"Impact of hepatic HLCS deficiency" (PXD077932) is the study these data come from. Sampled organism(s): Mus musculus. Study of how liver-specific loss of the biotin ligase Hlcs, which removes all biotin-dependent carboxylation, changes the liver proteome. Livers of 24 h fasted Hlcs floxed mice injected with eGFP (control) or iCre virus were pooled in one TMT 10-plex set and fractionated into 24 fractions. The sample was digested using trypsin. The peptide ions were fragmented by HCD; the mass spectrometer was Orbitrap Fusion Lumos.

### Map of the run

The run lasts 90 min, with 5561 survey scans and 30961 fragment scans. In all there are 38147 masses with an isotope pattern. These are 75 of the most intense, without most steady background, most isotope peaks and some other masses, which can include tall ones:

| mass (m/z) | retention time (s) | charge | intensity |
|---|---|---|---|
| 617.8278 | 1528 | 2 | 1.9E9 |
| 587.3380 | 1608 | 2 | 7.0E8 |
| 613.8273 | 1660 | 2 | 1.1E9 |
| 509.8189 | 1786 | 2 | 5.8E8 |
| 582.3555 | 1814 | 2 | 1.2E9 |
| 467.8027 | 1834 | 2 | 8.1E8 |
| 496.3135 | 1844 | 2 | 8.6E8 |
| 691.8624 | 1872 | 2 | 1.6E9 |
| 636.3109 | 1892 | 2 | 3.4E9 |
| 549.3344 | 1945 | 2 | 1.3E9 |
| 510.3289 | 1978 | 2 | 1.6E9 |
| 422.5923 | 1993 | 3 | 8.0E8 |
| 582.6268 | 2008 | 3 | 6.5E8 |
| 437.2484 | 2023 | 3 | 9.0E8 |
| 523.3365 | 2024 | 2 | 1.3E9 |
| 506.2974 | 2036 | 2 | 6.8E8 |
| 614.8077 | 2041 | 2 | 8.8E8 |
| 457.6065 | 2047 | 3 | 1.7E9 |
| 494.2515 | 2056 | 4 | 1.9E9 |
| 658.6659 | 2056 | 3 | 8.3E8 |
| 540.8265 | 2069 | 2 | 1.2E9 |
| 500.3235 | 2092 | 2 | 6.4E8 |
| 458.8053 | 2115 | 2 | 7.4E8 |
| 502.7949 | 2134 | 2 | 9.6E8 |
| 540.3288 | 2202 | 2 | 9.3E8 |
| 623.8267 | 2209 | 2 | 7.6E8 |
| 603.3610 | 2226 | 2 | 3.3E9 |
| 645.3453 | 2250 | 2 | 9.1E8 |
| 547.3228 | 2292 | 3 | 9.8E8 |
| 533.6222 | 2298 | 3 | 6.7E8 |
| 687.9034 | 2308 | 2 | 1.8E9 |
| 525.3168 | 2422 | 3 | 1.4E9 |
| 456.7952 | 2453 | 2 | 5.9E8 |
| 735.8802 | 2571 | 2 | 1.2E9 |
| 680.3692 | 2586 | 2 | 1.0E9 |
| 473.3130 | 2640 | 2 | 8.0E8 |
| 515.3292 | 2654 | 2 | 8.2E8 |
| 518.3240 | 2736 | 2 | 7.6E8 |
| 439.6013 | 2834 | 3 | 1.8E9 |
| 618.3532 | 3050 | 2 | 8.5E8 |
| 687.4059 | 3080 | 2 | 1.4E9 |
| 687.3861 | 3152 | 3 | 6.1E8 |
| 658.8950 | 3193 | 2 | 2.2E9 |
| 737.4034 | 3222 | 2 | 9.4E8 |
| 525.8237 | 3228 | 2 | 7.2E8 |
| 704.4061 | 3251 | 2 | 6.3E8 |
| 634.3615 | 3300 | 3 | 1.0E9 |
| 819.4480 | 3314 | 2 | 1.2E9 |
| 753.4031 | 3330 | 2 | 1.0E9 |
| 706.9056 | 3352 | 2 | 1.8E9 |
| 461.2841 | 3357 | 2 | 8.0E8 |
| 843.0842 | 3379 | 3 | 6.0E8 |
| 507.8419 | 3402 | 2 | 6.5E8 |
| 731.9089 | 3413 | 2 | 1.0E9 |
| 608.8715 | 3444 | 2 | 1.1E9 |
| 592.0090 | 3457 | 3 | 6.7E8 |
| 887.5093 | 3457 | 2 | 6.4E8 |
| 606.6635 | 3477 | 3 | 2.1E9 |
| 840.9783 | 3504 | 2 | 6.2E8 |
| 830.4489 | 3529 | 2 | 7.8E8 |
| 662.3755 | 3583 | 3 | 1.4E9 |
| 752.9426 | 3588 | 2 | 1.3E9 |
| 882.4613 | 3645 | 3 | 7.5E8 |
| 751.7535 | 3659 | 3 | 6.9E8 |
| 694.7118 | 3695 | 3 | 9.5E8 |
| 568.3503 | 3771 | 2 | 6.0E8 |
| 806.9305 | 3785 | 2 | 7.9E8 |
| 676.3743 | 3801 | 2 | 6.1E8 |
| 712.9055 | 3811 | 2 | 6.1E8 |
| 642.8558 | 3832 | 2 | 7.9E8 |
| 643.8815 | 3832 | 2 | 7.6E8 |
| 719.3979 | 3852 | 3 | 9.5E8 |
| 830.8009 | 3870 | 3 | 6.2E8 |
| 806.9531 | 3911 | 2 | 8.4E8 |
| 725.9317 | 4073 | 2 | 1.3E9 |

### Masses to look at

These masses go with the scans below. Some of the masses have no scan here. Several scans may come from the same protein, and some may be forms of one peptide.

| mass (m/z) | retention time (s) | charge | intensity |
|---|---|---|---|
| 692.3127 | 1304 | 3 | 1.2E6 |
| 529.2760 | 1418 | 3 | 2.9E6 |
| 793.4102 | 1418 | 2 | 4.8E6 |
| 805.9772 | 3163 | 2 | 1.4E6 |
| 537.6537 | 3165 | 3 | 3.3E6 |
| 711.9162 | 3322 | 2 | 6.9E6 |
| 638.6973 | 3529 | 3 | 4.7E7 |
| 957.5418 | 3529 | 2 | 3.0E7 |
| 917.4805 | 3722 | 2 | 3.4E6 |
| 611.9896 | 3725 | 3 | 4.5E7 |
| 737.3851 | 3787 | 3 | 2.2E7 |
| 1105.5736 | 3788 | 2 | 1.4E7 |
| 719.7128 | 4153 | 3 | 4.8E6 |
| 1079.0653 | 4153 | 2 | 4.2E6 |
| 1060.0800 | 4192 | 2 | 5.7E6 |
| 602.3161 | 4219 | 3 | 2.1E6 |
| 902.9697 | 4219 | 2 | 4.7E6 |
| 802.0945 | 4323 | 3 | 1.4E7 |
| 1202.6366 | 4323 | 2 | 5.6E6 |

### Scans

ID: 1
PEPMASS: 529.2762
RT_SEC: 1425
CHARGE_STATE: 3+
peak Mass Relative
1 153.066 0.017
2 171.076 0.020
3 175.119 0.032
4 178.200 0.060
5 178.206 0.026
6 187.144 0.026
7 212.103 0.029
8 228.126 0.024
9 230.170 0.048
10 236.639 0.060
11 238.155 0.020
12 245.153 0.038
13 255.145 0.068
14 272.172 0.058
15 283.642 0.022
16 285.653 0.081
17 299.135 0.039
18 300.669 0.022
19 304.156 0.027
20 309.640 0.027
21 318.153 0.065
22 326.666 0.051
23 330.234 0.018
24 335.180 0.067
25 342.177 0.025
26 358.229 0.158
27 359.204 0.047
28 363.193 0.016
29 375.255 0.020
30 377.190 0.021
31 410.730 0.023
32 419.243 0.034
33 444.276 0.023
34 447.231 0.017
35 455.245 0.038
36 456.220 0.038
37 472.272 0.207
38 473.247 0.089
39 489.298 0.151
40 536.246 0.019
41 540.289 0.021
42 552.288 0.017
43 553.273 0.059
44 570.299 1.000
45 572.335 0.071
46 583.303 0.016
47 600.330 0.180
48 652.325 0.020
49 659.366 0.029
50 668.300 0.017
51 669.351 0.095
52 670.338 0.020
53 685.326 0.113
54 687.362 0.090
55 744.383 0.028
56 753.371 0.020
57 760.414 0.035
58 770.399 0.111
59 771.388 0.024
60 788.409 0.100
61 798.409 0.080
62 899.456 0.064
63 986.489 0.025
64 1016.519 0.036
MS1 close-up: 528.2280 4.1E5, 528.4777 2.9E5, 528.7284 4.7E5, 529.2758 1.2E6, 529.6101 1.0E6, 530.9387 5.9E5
Peptide call: [+229.1629]-QNQSTLDPNSPR, 0.99
Assignments: 175.12 -> y1, 212.10 -> internal PN, 230.17 -> cleaved tag, 255.15 -> y2-NH3, 272.17 -> y2, 285.65 -> y5^2, 299.14 -> internal PNS, 330.23 -> a1, 342.18 -> y3-NH3, 358.23 -> b1, 359.20 -> y3, 444.28 -> a2, 455.25 -> b2-NH3, 456.22 -> y4-NH3, 472.27 -> b2, 473.25 -> y4, 552.29 -> y5-H2O, 553.27 -> y5-NH3, 570.30 -> y5, 572.34 -> a3, 583.30 -> b3-NH3, 600.33 -> b3, 659.37 -> a4, 668.30 -> y6-NH3, 669.35 -> b4-H2O, 670.34 -> b4-NH3, 685.33 -> y6, 687.36 -> b4, 760.41 -> a5, 770.40 -> b5-H2O, 771.39 -> b5-NH3, 788.41 -> b5, 798.41 -> y7, 899.46 -> y8, 986.49 -> y9, 1016.52 -> b7

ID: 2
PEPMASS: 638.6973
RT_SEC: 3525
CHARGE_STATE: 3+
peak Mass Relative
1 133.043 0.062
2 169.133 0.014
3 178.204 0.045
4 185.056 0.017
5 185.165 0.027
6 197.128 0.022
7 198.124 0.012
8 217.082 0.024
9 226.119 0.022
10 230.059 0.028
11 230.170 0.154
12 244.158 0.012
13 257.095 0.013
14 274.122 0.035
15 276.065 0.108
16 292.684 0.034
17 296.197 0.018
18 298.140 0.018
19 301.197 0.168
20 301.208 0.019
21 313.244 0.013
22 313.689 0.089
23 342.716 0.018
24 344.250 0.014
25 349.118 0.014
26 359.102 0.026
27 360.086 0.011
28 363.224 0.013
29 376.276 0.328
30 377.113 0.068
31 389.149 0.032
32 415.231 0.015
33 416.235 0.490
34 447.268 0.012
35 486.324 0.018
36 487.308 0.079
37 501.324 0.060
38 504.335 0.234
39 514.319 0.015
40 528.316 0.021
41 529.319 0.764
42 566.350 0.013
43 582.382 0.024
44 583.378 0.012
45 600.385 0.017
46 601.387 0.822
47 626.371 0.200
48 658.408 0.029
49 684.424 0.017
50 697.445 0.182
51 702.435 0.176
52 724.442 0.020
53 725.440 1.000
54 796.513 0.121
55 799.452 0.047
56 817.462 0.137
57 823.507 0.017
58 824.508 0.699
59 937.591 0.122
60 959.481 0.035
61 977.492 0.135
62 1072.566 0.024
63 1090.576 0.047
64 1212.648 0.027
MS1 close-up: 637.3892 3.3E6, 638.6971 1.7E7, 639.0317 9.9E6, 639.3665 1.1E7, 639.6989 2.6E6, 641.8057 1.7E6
Peptide call: [+229.1629]-ADIPVVIC[+57.0215]DTPQK[+229.1629], 0.99
Assignments: 133.04 -> immonium C(cam), 169.13 -> internal PV-CO, 197.13 -> internal PV, 198.12 -> internal PQ-CO, 217.08 -> internal DT, 226.12 -> internal PQ, 230.17 -> cleaved tag, 244.16 -> y2-NH3^2, 274.12 -> internal IC[+57.0215], 276.07 -> internal C[+57.0215]D, 292.68 -> y3-NH3^2, 296.20 -> internal PVV, 301.20 -> y3^2, 301.21 -> b1, 342.72 -> y4-H2O^2, 359.10 -> internal C[+57.0215]DT-H2O, 376.28 -> y1, 377.11 -> internal C[+57.0215]DT, 389.15 -> internal IC[+57.0215]D, 416.24 -> b2, 486.32 -> y2-H2O, 487.31 -> y2-NH3, 501.32 -> a3, 504.34 -> y2, 529.32 -> b3, 583.38 -> y3-H2O, 601.39 -> y3, 626.37 -> b4, 684.42 -> y4-H2O, 697.45 -> a5, 702.44 -> y4, 725.44 -> b5, 796.51 -> a6, 799.45 -> y5-H2O, 817.46 -> y5, 824.51 -> b6, 937.59 -> b7, 959.48 -> y6-H2O, 977.49 -> y6, 1072.57 -> y7-H2O, 1090.58 -> y7, 1212.65 -> b9

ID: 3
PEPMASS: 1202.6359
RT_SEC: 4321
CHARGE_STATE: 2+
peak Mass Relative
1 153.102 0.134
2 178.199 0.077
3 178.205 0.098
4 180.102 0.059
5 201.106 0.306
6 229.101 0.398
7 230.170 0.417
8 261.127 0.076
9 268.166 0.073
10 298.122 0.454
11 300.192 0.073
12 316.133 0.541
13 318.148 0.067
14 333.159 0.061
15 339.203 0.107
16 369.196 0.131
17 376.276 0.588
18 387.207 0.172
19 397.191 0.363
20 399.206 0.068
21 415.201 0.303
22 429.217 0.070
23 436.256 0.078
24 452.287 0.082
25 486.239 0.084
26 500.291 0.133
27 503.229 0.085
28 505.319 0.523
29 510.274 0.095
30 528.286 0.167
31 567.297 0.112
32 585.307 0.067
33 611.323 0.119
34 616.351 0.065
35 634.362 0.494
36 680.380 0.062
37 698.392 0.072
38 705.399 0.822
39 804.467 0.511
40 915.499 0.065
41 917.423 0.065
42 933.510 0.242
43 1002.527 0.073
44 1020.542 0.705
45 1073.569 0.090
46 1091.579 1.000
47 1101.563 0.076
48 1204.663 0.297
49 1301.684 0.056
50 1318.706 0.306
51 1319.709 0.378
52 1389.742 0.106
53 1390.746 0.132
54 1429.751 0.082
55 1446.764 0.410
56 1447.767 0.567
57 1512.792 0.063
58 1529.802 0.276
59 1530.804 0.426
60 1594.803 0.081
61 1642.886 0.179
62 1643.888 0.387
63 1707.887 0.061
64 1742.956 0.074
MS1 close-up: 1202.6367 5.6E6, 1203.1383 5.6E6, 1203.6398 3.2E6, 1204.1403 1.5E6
Peptide call: LGIPMSVLM[+15.9949]GANIASEVAEEK[+229.1629], 0.85 / LGIPM[+15.9949]SVLMGANIASEVAEEK[+229.1629], 0.10
The fragments leave the site open.
Assignments (first sequence): 153.10 -> b2-H2O, 201.11 -> internal PM-CO, 229.10 -> internal PM, 230.17 -> cleaved tag, 261.13 -> internal LM[+15.9949], 268.17 -> internal GIP, 298.12 -> internal PMS-H2O, 300.19 -> internal SVL, 316.13 -> internal PMS, 318.15 -> internal MSV, 376.28 -> y1, 399.21 -> internal GIPM, 415.20 -> internal PMSV, 429.22 -> internal IPMS, 505.32 -> y2, 528.29 -> internal PMSVL, 616.35 -> y3-H2O, 634.36 -> y3, 680.38 -> b7-H2O, 698.39 -> b7, 705.40 -> y4, 804.47 -> y5, 915.50 -> y6-H2O, 933.51 -> y6, 1002.53 -> y7-H2O, 1020.54 -> y7, 1073.57 -> y8-H2O, 1091.58 -> y8, 1204.66 -> y9, 1301.68 -> y10-NH3, 1318.71 -> y10, 1319.71 -> y10 13C, 1389.74 -> y11, 1390.75 -> y11 13C, 1429.75 -> y12-NH3, 1446.76 -> y12, 1447.77 -> y12 13C, 1529.80 -> y13-CH4SO, 1530.80 -> y13-CH4SO 13C, 1642.89 -> y14-CH4SO

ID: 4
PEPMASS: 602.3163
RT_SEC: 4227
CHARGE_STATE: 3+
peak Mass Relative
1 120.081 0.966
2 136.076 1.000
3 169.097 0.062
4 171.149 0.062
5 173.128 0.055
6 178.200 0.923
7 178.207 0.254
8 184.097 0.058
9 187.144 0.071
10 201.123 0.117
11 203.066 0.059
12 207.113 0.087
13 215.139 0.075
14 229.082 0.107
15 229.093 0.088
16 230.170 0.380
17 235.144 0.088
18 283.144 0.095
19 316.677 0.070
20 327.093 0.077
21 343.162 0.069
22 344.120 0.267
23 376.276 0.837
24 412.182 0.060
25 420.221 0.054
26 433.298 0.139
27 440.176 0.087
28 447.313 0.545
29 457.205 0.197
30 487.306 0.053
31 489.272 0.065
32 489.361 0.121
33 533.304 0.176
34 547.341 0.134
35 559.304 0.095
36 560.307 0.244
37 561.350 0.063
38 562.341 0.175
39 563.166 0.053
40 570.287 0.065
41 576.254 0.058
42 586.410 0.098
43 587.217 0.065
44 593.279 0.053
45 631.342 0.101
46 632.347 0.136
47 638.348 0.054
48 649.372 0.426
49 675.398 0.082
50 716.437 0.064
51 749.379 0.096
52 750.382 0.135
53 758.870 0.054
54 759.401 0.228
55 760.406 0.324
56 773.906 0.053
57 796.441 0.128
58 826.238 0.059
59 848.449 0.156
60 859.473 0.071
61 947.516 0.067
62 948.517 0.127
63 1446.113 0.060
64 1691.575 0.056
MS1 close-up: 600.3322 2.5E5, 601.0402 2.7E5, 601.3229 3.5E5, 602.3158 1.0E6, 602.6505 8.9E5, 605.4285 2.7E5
Peptide call: NNDLILYYFSDAK[+229.1629], 0.99
Assignments: 120.08 -> immonium F, 136.08 -> immonium Y, 203.07 -> internal SD, 229.09 -> b2, 230.17 -> cleaved tag, 316.68 -> y4-NH3^2, 327.09 -> b3-NH3, 343.16 -> internal NDL, 344.12 -> b3, 376.28 -> y1, 440.18 -> b4-NH3, 447.31 -> y2, 457.21 -> b4, 562.34 -> y3, 570.29 -> b5, 632.35 -> y4-NH3, 649.37 -> y4, 796.44 -> y5

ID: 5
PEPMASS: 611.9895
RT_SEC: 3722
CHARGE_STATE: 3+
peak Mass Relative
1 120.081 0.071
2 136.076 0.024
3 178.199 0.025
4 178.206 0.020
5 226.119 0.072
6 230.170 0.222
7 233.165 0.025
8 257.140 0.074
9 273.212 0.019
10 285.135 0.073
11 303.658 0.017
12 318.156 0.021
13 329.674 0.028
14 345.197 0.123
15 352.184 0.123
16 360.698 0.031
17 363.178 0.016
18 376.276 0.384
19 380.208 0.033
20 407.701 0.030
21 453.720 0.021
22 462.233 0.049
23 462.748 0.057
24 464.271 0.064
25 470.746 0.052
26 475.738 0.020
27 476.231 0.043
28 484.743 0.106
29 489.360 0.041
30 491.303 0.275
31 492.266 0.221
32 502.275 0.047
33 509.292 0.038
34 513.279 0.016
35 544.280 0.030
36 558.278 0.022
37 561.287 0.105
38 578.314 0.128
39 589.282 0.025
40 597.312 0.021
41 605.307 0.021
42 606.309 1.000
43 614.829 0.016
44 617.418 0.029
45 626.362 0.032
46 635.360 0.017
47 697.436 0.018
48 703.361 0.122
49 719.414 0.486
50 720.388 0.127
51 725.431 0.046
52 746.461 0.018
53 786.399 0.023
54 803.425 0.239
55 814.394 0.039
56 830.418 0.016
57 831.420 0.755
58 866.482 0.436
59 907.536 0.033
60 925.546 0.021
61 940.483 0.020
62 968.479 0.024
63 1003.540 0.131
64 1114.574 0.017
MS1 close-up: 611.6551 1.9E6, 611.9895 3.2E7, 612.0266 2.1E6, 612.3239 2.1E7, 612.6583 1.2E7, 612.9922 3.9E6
Peptide call: [+229.1629]-DFNPQHFLDDK[+229.1629], 0.99
Assignments: 120.08 -> immonium F, 226.12 -> internal PQ, 230.17 -> cleaved tag, 257.14 -> internal HF-CO, 285.14 -> internal HF, 345.20 -> b1, 363.18 -> internal PQH, 376.28 -> y1, 464.27 -> a2, 475.74 -> b6-H2O^2, 476.23 -> b6-NH3^2, 484.74 -> b6^2, 491.30 -> y2, 492.27 -> b2, 502.28 -> y6^2, 558.28 -> b7^2, 578.31 -> a3, 589.28 -> b3-NH3, 606.31 -> b3, 703.36 -> b4, 719.41 -> y4, 803.43 -> a5, 814.39 -> b5-NH3, 831.42 -> b5, 866.48 -> y5, 940.48 -> a6, 968.48 -> b6, 1003.54 -> y6, 1114.57 -> y7-NH3

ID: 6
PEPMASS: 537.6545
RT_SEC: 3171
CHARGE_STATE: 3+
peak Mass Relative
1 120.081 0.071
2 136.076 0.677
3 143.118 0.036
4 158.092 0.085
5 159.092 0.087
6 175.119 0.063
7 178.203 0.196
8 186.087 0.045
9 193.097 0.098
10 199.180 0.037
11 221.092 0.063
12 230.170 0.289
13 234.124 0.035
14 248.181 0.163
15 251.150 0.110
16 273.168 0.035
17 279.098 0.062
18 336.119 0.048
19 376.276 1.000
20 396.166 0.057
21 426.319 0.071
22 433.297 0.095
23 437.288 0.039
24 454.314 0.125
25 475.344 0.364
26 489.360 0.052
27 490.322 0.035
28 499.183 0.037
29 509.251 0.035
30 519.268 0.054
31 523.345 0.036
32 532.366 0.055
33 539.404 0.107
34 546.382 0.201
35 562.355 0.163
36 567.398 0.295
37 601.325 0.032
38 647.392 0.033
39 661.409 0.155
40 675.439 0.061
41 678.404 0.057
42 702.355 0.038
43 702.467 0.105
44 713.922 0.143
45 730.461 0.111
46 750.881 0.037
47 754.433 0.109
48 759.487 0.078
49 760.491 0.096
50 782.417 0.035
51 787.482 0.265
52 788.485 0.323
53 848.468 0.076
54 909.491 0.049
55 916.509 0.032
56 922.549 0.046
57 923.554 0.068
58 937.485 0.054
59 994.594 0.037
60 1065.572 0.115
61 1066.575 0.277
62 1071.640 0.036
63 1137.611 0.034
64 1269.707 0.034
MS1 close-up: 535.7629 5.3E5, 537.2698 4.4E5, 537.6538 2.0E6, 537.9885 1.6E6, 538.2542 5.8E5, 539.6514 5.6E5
Peptide call: RVVVLYGYDAVK[+229.1629], 0.99
Assignments: 120.08 -> b2-NH3^2, 136.08 -> immonium Y, 193.10 -> internal YG-CO, 221.09 -> internal YG, 230.17 -> cleaved tag, 279.10 -> internal YD, 336.12 -> internal GYD, 376.28 -> y1, 426.32 -> a4, 437.29 -> b4-NH3, 454.31 -> b4, 475.34 -> y2, 499.18 -> internal YGYD, 539.40 -> a5, 546.38 -> y3, 567.40 -> b5, 661.41 -> y4, 702.47 -> a6, 730.46 -> b6, 759.49 -> a7, 787.48 -> b7, 1065.57 -> b9

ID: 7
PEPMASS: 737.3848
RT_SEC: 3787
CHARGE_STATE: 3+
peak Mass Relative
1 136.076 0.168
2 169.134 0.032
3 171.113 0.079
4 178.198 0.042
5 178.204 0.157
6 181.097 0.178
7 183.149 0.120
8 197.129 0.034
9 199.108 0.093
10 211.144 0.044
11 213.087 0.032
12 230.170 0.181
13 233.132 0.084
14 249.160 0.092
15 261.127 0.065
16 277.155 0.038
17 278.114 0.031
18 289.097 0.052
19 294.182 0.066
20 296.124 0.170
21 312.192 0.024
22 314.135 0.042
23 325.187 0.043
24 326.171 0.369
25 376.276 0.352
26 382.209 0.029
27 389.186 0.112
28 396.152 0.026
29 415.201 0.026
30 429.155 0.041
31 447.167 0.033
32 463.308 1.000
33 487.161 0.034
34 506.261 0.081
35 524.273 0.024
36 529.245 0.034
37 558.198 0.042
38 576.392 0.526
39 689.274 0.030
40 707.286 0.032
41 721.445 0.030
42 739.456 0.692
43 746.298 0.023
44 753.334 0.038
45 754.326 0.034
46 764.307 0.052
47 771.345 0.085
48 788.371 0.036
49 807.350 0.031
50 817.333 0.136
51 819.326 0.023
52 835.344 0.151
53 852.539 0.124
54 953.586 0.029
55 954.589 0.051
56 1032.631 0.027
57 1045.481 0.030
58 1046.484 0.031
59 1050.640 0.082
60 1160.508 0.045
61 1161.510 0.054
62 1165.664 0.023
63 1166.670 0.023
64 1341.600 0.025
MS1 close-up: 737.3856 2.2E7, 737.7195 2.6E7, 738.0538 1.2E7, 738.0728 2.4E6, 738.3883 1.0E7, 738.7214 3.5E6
Peptide call: M[+15.9949]LQGTC[+57.0215]GAPIDPTIYLSK[+229.1629], 0.99
Assignments: 136.08 -> immonium Y, 171.11 -> internal PT-CO, 181.10 -> internal PT-H2O, 183.15 -> internal PI-CO, 197.13 -> b2-CH4SO, 199.11 -> internal PT, 211.14 -> internal PI, 213.09 -> internal DP, 230.17 -> cleaved tag, 233.13 -> a2, 249.16 -> internal IY-CO, 261.13 -> b2, 277.16 -> internal IY, 289.10 -> internal C[+57.0215]GA, 294.18 -> internal PTI-H2O, 296.12 -> internal DPT-H2O, 312.19 -> internal PTI, 314.14 -> internal DPT, 325.19 -> b3-CH4SO, 326.17 -> internal PID, 376.28 -> y1, 382.21 -> b4-CH4SO, 389.19 -> b3, 447.17 -> internal QGTC[+57.0215], 463.31 -> y2, 524.27 -> internal PIDPT, 529.25 -> b5-H2O, 576.39 -> y3, 689.27 -> b6-H2O, 707.29 -> b6, 721.45 -> y4-H2O, 739.46 -> y4, 746.30 -> b7-H2O, 764.31 -> b7, 771.35 -> b8-CH4SO, 807.35 -> a8, 817.33 -> b8-H2O, 835.34 -> b8, 852.54 -> y5, 953.59 -> y6, 1032.63 -> y7-H2O, 1045.48 -> b10, 1046.48 -> b10 13C, 1050.64 -> y7, 1160.51 -> b11, 1161.51 -> b11 13C, 1165.66 -> y8, 1166.67 -> y8 13C

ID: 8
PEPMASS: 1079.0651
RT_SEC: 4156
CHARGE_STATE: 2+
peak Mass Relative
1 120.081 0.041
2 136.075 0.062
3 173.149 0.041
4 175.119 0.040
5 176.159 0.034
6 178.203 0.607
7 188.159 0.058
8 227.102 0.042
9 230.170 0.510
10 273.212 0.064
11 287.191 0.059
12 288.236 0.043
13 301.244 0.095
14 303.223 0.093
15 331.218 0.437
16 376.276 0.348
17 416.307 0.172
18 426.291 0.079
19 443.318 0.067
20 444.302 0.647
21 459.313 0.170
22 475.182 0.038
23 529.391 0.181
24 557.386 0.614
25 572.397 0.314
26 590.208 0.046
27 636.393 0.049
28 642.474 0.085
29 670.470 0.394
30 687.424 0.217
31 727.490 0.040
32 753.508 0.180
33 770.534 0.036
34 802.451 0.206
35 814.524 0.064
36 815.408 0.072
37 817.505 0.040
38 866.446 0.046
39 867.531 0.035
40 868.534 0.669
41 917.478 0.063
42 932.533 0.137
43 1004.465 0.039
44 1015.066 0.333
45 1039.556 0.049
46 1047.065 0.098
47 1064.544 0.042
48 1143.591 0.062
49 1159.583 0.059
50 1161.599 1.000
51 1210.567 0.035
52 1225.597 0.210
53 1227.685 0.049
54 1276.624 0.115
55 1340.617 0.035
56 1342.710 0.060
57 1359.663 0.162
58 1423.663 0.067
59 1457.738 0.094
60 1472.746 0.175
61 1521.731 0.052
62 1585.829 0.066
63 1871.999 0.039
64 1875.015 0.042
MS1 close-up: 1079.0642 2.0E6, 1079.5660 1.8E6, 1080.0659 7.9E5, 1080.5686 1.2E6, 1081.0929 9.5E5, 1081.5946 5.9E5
Peptide call: [+229.1629]-TIILM[+15.9949]DPFDDDLM[+15.9949]K[+229.1629], 0.99
Assignments: 120.08 -> immonium F, 230.17 -> cleaved tag, 303.22 -> a1, 331.22 -> b1, 376.28 -> y1, 416.31 -> a2, 426.29 -> b2-H2O, 444.30 -> b2, 459.31 -> y2-CH4SO, 475.18 -> internal DPFD, 529.39 -> a3, 557.39 -> b3, 572.40 -> y3-CH4SO, 590.21 -> internal PFDDD, 636.39 -> y3, 642.47 -> a4, 670.47 -> b4, 687.42 -> y4-CH4SO, 753.51 -> b5-CH4SO, 802.45 -> y5-CH4SO, 817.51 -> b5, 866.45 -> y5, 868.53 -> b6-CH4SO, 917.48 -> y6-CH4SO, 932.53 -> b6, 1047.07 -> precursor-CH4SO^2, 1064.54 -> y7-CH4SO, 1161.60 -> y8-CH4SO, 1225.60 -> y8, 1227.69 -> b9-CH4SO, 1276.62 -> y9-CH4SO, 1340.62 -> y9, 1342.71 -> b10-CH4SO, 1423.66 -> y10-CH4SO, 1457.74 -> b11-CH4SO, 1521.73 -> b11

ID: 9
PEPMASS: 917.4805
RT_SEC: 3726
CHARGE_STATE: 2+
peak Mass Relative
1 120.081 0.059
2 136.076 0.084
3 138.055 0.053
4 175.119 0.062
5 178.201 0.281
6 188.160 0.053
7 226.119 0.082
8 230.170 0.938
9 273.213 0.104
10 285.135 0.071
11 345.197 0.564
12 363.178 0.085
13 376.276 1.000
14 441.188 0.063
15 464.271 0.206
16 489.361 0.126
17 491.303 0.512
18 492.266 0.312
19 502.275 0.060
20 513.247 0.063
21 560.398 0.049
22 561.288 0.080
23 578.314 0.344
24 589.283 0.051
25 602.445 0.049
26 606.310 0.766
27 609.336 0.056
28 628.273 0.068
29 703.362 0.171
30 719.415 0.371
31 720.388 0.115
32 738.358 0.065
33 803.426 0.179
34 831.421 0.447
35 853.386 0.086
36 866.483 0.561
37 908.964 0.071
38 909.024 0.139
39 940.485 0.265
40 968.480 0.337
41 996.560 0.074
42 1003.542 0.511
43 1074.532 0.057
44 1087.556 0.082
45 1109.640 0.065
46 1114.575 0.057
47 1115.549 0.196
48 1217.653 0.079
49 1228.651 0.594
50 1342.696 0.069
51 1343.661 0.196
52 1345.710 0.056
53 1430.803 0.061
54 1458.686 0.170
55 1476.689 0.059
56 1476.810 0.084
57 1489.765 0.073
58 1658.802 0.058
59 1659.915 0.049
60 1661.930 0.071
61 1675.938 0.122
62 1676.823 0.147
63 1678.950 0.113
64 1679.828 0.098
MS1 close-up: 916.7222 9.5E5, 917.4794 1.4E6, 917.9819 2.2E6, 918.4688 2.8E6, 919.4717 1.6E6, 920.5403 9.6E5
Same neutral mass as scan 5, at another charge and at about the same time. The peaks in common include that scan's b5, b6, y1, y2, y4, y5, y6 and y6^2.
Peptide call: [+229.1629]-DFNPQHFLDDK[+229.1629], 0.99
Assignments: 120.08 -> immonium F, 226.12 -> internal PQ, 230.17 -> cleaved tag, 285.14 -> internal HF, 345.20 -> b1, 363.18 -> internal PQH, 376.28 -> y1, 464.27 -> a2, 491.30 -> y2, 492.27 -> b2, 502.28 -> y6^2, 513.25 -> internal HFLD, 578.31 -> a3, 589.28 -> b3-NH3, 606.31 -> b3, 703.36 -> b4, 719.42 -> y4, 738.36 -> internal PQHFLD, 803.43 -> a5, 831.42 -> b5, 866.48 -> y5, 908.96 -> precursor-NH3^2, 940.49 -> a6, 968.48 -> b6, 1003.54 -> y6, 1087.56 -> a7, 1114.58 -> y7-NH3, 1115.55 -> b7, 1342.70 -> y9, 1343.66 -> b9, 1458.69 -> b10, 1489.77 -> y10

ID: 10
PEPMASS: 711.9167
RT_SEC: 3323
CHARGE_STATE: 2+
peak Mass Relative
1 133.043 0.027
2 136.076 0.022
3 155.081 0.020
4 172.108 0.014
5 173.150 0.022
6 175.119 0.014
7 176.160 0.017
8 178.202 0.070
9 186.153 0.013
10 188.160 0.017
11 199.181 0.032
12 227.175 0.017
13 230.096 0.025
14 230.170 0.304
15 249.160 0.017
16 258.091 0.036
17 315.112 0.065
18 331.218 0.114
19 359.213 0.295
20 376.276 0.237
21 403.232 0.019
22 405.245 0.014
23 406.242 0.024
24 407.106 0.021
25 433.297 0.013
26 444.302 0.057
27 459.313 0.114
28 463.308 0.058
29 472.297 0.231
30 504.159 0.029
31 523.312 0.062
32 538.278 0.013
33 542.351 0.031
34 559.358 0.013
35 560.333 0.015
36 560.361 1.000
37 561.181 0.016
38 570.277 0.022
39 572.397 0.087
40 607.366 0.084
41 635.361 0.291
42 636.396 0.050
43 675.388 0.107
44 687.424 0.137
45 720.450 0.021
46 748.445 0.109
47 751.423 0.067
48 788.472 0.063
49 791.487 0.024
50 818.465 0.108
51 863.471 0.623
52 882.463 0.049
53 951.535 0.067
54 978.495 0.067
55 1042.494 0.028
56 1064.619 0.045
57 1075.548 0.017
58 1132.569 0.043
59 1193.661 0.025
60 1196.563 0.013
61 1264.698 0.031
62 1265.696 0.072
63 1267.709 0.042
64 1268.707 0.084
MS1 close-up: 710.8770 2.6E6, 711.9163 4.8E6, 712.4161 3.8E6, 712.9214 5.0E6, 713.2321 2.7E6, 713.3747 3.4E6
Peptide call: [+229.1629]-ELYIDPSK[+229.1629], 0.99
Assignments: 136.08 -> immonium Y, 230.17 -> cleaved tag, 331.22 -> a1, 359.21 -> b1, 376.28 -> y1, 444.30 -> a2, 463.31 -> y2, 472.30 -> b2, 542.35 -> y3-H2O, 560.36 -> y3, 607.37 -> a3, 635.36 -> b3, 675.39 -> y4, 720.45 -> a4, 748.45 -> b4, 788.47 -> y5, 863.47 -> b5, 951.54 -> y6, 1064.62 -> y7

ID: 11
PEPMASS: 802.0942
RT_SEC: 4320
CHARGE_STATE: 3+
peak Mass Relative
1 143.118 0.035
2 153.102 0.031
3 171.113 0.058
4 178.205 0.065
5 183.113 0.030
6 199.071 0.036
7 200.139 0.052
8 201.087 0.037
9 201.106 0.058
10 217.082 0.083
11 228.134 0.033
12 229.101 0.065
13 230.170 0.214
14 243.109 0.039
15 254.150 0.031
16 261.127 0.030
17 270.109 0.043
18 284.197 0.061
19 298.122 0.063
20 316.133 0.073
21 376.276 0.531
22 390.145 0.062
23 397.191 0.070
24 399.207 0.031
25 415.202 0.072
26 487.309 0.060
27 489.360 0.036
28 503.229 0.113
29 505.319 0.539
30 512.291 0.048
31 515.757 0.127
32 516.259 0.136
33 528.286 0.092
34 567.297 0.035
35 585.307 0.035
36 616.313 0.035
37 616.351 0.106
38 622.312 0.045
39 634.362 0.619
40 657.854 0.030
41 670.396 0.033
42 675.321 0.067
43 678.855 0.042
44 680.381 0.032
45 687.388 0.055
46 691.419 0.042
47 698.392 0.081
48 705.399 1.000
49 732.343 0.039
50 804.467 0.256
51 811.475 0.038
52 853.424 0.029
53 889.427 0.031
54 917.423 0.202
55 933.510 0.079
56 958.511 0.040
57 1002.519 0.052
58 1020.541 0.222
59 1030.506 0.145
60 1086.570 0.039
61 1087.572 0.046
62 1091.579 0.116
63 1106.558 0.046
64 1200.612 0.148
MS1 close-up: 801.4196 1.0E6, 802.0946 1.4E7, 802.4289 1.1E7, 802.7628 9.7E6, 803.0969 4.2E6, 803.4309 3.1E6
The same neutral mass as scan 3, at another charge and at about the same time. The peaks in common include that scan's y1, y2, y3, y4, y5, y6, y7 and y8.
Peptide call: LGIPMSVLM[+15.9949]GANIASEVAEEK[+229.1629], 0.99
Assignments: 143.12 -> a2, 153.10 -> b2-H2O, 171.11 -> b2, 199.07 -> internal SE-H2O, 200.14 -> internal NI-CO, 201.09 -> internal AE, 201.11 -> internal PM-CO, 217.08 -> internal SE, 228.13 -> internal NI, 229.10 -> internal PM, 230.17 -> cleaved tag, 243.11 -> internal GAN, 261.13 -> internal LM[+15.9949], 284.20 -> b3, 298.12 -> internal PMS-H2O, 316.13 -> internal PMS, 376.28 -> y1, 390.15 -> internal M[+15.9949]GAN, 399.21 -> internal GIPM, 415.20 -> internal PMSV, 487.31 -> y2-H2O, 505.32 -> y2, 512.29 -> b5, 528.29 -> internal PMSVL, 616.35 -> y3-H2O, 634.36 -> y3, 670.40 -> a7, 675.32 -> internal PMSVLM[+15.9949], 680.38 -> b7-H2O, 687.39 -> y4-H2O, 698.39 -> b7, 705.40 -> y4, 804.47 -> y5, 811.48 -> b8, 933.51 -> y6, 958.51 -> b9, 1020.54 -> y7, 1086.57 -> b11, 1087.57 -> b11 13C, 1091.58 -> y8, 1200.61 -> b12

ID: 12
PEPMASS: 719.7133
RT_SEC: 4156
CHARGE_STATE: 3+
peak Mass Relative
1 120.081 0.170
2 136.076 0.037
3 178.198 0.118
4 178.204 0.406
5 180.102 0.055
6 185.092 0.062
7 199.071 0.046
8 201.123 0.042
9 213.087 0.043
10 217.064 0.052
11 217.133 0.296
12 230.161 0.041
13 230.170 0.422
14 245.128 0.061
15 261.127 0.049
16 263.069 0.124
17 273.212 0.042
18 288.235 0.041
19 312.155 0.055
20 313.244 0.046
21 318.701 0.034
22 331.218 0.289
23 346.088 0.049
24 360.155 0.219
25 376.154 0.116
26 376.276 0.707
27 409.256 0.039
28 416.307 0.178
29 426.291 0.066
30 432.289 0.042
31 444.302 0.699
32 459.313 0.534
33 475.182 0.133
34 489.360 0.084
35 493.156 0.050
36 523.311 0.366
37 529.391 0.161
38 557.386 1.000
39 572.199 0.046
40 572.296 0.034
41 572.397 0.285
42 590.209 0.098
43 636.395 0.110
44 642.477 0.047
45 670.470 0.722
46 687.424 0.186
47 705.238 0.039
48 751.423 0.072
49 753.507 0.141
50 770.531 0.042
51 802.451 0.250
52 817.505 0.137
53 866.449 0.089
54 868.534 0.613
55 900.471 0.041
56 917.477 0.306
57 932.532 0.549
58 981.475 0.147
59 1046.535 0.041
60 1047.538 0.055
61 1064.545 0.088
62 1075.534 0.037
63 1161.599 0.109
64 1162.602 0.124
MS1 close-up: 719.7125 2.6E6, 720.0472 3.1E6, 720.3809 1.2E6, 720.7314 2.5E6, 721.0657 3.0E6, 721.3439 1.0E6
The same neutral mass as scan 8, at another charge and at about the same time. The peaks in common include that scan's b2, b3, b4, b5, b6, y1, y3 and y5.
Peptide call: [+229.1629]-TIILM[+15.9949]DPFDDDLM[+15.9949]K[+229.1629], 0.99
Assignments: 120.08 -> immonium F, 185.09 -> internal DP-CO, 213.09 -> internal DP, 217.13 -> internal PF-CO, 230.17 -> cleaved tag, 245.13 -> internal PF, 261.13 -> internal LM[+15.9949], 263.07 -> internal M[+15.9949]D, 318.70 -> y3^2, 331.22 -> b1, 346.09 -> internal DDD, 360.16 -> internal DPF, 376.15 -> internal LM[+15.9949]D, 376.28 -> y1, 416.31 -> a2, 426.29 -> b2-H2O, 444.30 -> b2, 459.31 -> y2-CH4SO, 475.18 -> internal DPFD, 493.16 -> internal FDDD, 523.31 -> y2, 529.39 -> a3, 557.39 -> b3, 572.40 -> y3-CH4SO, 590.21 -> internal PFDDD, 636.40 -> y3, 642.48 -> a4, 670.47 -> b4, 687.42 -> y4-CH4SO, 751.42 -> y4, 753.51 -> b5-CH4SO, 802.45 -> y5-CH4SO, 817.51 -> b5, 866.45 -> y5, 868.53 -> b6-CH4SO, 917.48 -> y6-CH4SO, 932.53 -> b6, 981.48 -> y6, 1064.55 -> y7-CH4SO, 1161.60 -> y8-CH4SO, 1162.60 -> y8-CH4SO 13C

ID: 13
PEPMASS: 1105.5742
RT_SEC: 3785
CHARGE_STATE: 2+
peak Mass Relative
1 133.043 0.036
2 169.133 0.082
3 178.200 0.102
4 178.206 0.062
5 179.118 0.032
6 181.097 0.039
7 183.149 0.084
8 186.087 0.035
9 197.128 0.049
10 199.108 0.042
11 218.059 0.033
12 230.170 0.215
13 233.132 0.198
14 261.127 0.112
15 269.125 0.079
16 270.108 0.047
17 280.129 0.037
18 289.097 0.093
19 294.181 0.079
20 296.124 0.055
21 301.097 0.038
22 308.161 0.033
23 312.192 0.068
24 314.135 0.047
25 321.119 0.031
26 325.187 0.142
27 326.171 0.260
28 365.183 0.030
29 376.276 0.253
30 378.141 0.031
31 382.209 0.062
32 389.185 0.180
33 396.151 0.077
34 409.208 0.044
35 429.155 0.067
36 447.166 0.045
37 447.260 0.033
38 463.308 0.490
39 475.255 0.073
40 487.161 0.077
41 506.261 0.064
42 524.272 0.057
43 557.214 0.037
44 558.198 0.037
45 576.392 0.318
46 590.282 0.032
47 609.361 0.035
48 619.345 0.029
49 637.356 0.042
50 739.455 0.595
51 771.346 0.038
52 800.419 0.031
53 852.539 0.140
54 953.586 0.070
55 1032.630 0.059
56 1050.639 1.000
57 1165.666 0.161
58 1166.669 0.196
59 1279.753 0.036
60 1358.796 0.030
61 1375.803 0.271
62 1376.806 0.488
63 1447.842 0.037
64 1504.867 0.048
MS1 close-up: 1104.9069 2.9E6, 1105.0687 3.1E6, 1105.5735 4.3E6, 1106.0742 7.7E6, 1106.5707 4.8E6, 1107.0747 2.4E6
Same neutral mass as scan 7, in a different charge state and at about the same time. The peaks in common include that scan's y1, y2, y3, y4, y5, y6, y7 and y8.
Peptide call: M[+15.9949]LQGTC[+57.0215]GAPIDPTIYLSK[+229.1629], 0.99
Assignments: 133.04 -> immonium C(cam), 181.10 -> internal PT-H2O, 186.09 -> internal QG, 197.13 -> b2-CH4SO, 199.11 -> internal PT, 218.06 -> internal C[+57.0215]G, 230.17 -> cleaved tag, 233.13 -> a2, 261.13 -> b2, 289.10 -> internal C[+57.0215]GA, 294.18 -> internal PTI-H2O, 296.12 -> internal DPT-H2O, 312.19 -> internal PTI, 314.14 -> internal DPT, 325.19 -> b3-CH4SO, 326.17 -> internal PID, 376.28 -> y1, 382.21 -> b4-CH4SO, 389.19 -> b3, 447.17 -> internal QGTC[+57.0215], 463.31 -> y2, 475.26 -> internal PTIY, 524.27 -> internal PIDPT, 576.39 -> y3, 637.36 -> internal PIDPTI, 739.46 -> y4, 771.35 -> b8-CH4SO, 852.54 -> y5, 953.59 -> y6, 1032.63 -> y7-H2O, 1050.64 -> y7, 1165.67 -> y8, 1166.67 -> y8 13C, 1375.80 -> y10

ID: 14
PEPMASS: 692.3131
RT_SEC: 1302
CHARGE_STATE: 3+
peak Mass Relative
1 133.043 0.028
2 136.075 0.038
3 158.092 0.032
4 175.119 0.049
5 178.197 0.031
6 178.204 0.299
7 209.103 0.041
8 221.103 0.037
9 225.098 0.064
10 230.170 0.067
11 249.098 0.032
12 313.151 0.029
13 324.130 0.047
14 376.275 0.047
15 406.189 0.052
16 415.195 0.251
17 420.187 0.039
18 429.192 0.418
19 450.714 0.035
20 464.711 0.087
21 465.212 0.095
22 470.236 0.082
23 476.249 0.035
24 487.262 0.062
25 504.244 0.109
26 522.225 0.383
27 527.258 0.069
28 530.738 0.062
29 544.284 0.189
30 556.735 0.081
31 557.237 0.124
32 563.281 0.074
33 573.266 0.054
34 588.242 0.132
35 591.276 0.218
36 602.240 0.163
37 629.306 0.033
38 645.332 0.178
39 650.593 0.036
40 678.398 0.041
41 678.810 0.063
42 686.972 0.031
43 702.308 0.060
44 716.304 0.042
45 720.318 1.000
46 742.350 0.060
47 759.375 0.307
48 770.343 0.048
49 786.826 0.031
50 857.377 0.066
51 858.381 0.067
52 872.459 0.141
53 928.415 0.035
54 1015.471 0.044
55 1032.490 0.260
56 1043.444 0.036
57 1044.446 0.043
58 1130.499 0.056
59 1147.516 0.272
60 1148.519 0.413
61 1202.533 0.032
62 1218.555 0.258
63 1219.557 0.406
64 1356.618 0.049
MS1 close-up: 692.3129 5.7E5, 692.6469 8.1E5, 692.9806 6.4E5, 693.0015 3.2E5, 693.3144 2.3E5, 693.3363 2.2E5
Peptide call: [+229.1629]-GGC[+57.0215]SEHADC[+57.0215]LNTGPNTR, 0.99
Assignments: 133.04 -> immonium C(cam), 158.09 -> y1-NH3, 175.12 -> y1, 209.10 -> internal HA, 230.17 -> cleaved tag, 313.15 -> internal PNT, 324.13 -> internal HAD, 420.19 -> b6-H2O^2, 429.19 -> b6^2, 464.71 -> b7^2, 465.21 -> b7^2 13C, 470.24 -> y4-NH3, 476.25 -> a3, 487.26 -> y4, 504.24 -> b3, 522.23 -> b8^2, 527.26 -> y5-NH3, 544.28 -> y5, 563.28 -> a4, 573.27 -> b4-H2O, 591.28 -> b4, 602.24 -> b9^2, 645.33 -> y6, 702.31 -> b5-H2O, 720.32 -> b5, 742.35 -> y7-NH3, 759.38 -> y7, 857.38 -> b6, 858.38 -> b6 13C, 872.46 -> y8, 928.42 -> b7, 1015.47 -> y9-NH3, 1032.49 -> y9, 1043.44 -> b8, 1044.45 -> b8 13C, 1130.50 -> y10-NH3, 1147.52 -> y10, 1218.56 -> y11

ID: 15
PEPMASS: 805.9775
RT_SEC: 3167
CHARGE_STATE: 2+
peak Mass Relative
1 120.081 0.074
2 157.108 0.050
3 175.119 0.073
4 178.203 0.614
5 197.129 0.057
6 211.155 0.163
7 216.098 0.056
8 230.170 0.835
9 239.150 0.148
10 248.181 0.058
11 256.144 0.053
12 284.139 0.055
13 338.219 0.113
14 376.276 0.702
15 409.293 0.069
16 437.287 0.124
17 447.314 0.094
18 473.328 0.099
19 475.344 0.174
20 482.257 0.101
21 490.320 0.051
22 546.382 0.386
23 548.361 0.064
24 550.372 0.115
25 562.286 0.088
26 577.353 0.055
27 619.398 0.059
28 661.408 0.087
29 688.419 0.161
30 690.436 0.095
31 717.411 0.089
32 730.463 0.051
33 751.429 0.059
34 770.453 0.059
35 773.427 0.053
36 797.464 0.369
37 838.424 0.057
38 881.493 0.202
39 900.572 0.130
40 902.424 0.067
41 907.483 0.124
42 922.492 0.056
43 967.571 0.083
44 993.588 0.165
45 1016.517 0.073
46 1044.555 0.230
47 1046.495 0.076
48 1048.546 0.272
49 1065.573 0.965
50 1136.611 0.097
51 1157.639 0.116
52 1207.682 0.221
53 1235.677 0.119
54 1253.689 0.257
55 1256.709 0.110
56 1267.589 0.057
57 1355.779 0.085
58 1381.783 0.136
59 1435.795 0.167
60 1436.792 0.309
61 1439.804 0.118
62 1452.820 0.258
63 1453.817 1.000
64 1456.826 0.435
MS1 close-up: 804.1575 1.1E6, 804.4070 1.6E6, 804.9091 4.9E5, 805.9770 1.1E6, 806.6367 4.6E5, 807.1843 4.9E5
Same neutral mass as scan 6, at another charge and at about the same time. Recurring here: scan 6's b6, b9, y1, y2, y3 and y4.
Peptide call: RVVVLYGYDAVK[+229.1629], 0.99
Assignments: 230.17 -> cleaved tag, 239.15 -> b2-NH3, 338.22 -> b3-NH3, 376.28 -> y1, 437.29 -> b4-NH3, 475.34 -> y2, 546.38 -> y3, 550.37 -> b5-NH3, 661.41 -> y4, 730.46 -> b6, 770.45 -> b7-NH3, 797.46 -> precursor-NH3^2, 881.49 -> y6, 1044.56 -> y7, 1048.55 -> b9-NH3, 1065.57 -> b9, 1136.61 -> b10, 1157.64 -> y8, 1207.68 -> a11, 1235.68 -> b11, 1256.71 -> y9, 1355.78 -> y10

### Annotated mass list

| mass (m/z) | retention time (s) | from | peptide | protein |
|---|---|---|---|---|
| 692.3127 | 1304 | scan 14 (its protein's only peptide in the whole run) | [+229.1629]-GGC[+57.0215]SEHADC[+57.0215]LNTGPNTR | Stab1 (rests on one peptide) |
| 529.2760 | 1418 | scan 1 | [+229.1629]-QNQSTLDPNSPR | Cyp2a12 |
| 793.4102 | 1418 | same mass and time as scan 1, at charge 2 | [+229.1629]-QNQSTLDPNSPR | Cyp2a12 |
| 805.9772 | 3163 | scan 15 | RVVVLYGYDAVK[+229.1629] | Cyp2a12 |
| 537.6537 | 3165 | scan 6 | RVVVLYGYDAVK[+229.1629] | Cyp2a12 |
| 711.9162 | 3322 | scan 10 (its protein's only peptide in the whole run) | [+229.1629]-ELYIDPSK[+229.1629] | Nub1 (rests on one peptide) |
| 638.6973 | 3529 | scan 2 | [+229.1629]-ADIPVVIC[+57.0215]DTPQK[+229.1629] | Acsl5 |
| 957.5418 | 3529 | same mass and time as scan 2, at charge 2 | [+229.1629]-ADIPVVIC[+57.0215]DTPQK[+229.1629] | Acsl5 |
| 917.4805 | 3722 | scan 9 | [+229.1629]-DFNPQHFLDDK[+229.1629] | Cyp2a12 |
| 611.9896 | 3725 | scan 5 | [+229.1629]-DFNPQHFLDDK[+229.1629] | Cyp2a12 |
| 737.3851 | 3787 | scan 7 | M[+15.9949]LQGTC[+57.0215]GAPIDPTIYLSK[+229.1629] | Cyp2a12 |
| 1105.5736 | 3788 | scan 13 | M[+15.9949]LQGTC[+57.0215]GAPIDPTIYLSK[+229.1629] | Cyp2a12 |
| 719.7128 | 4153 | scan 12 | [+229.1629]-TIILM[+15.9949]DPFDDDLM[+15.9949]K[+229.1629] | Acsl5 |
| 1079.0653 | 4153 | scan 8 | [+229.1629]-TIILM[+15.9949]DPFDDDLM[+15.9949]K[+229.1629] | Acsl5 |
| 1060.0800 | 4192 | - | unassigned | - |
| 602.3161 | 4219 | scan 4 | NNDLILYYFSDAK[+229.1629] | Acsl5 |
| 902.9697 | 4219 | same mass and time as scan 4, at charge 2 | NNDLILYYFSDAK[+229.1629] | Acsl5 |
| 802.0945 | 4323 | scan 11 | LGIPMSVLM[+15.9949]GANIASEVAEEK[+229.1629] | Gpd1 |
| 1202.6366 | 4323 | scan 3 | LGIPMSVLM[+15.9949]GANIASEVAEEK[+229.1629] (site uncertain) | Gpd1 |

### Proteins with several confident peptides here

- Scans 1, 5, 6, 7, 9, 13 and 15: 4 peptides of Cytochrome P450 2A12 (Cyp2a12, P56593). These scans cover residues 76-87, 158-175, 253-264 and 408-418 of its 492 residues.
- Scans 2, 4, 8 and 12: 3 peptides of Long-chain-fatty-acid--CoA ligase 5 (Acsl5, Q8JZR0). These scans cover residues 63-75, 178-190 and 208-221 of its 683 residues.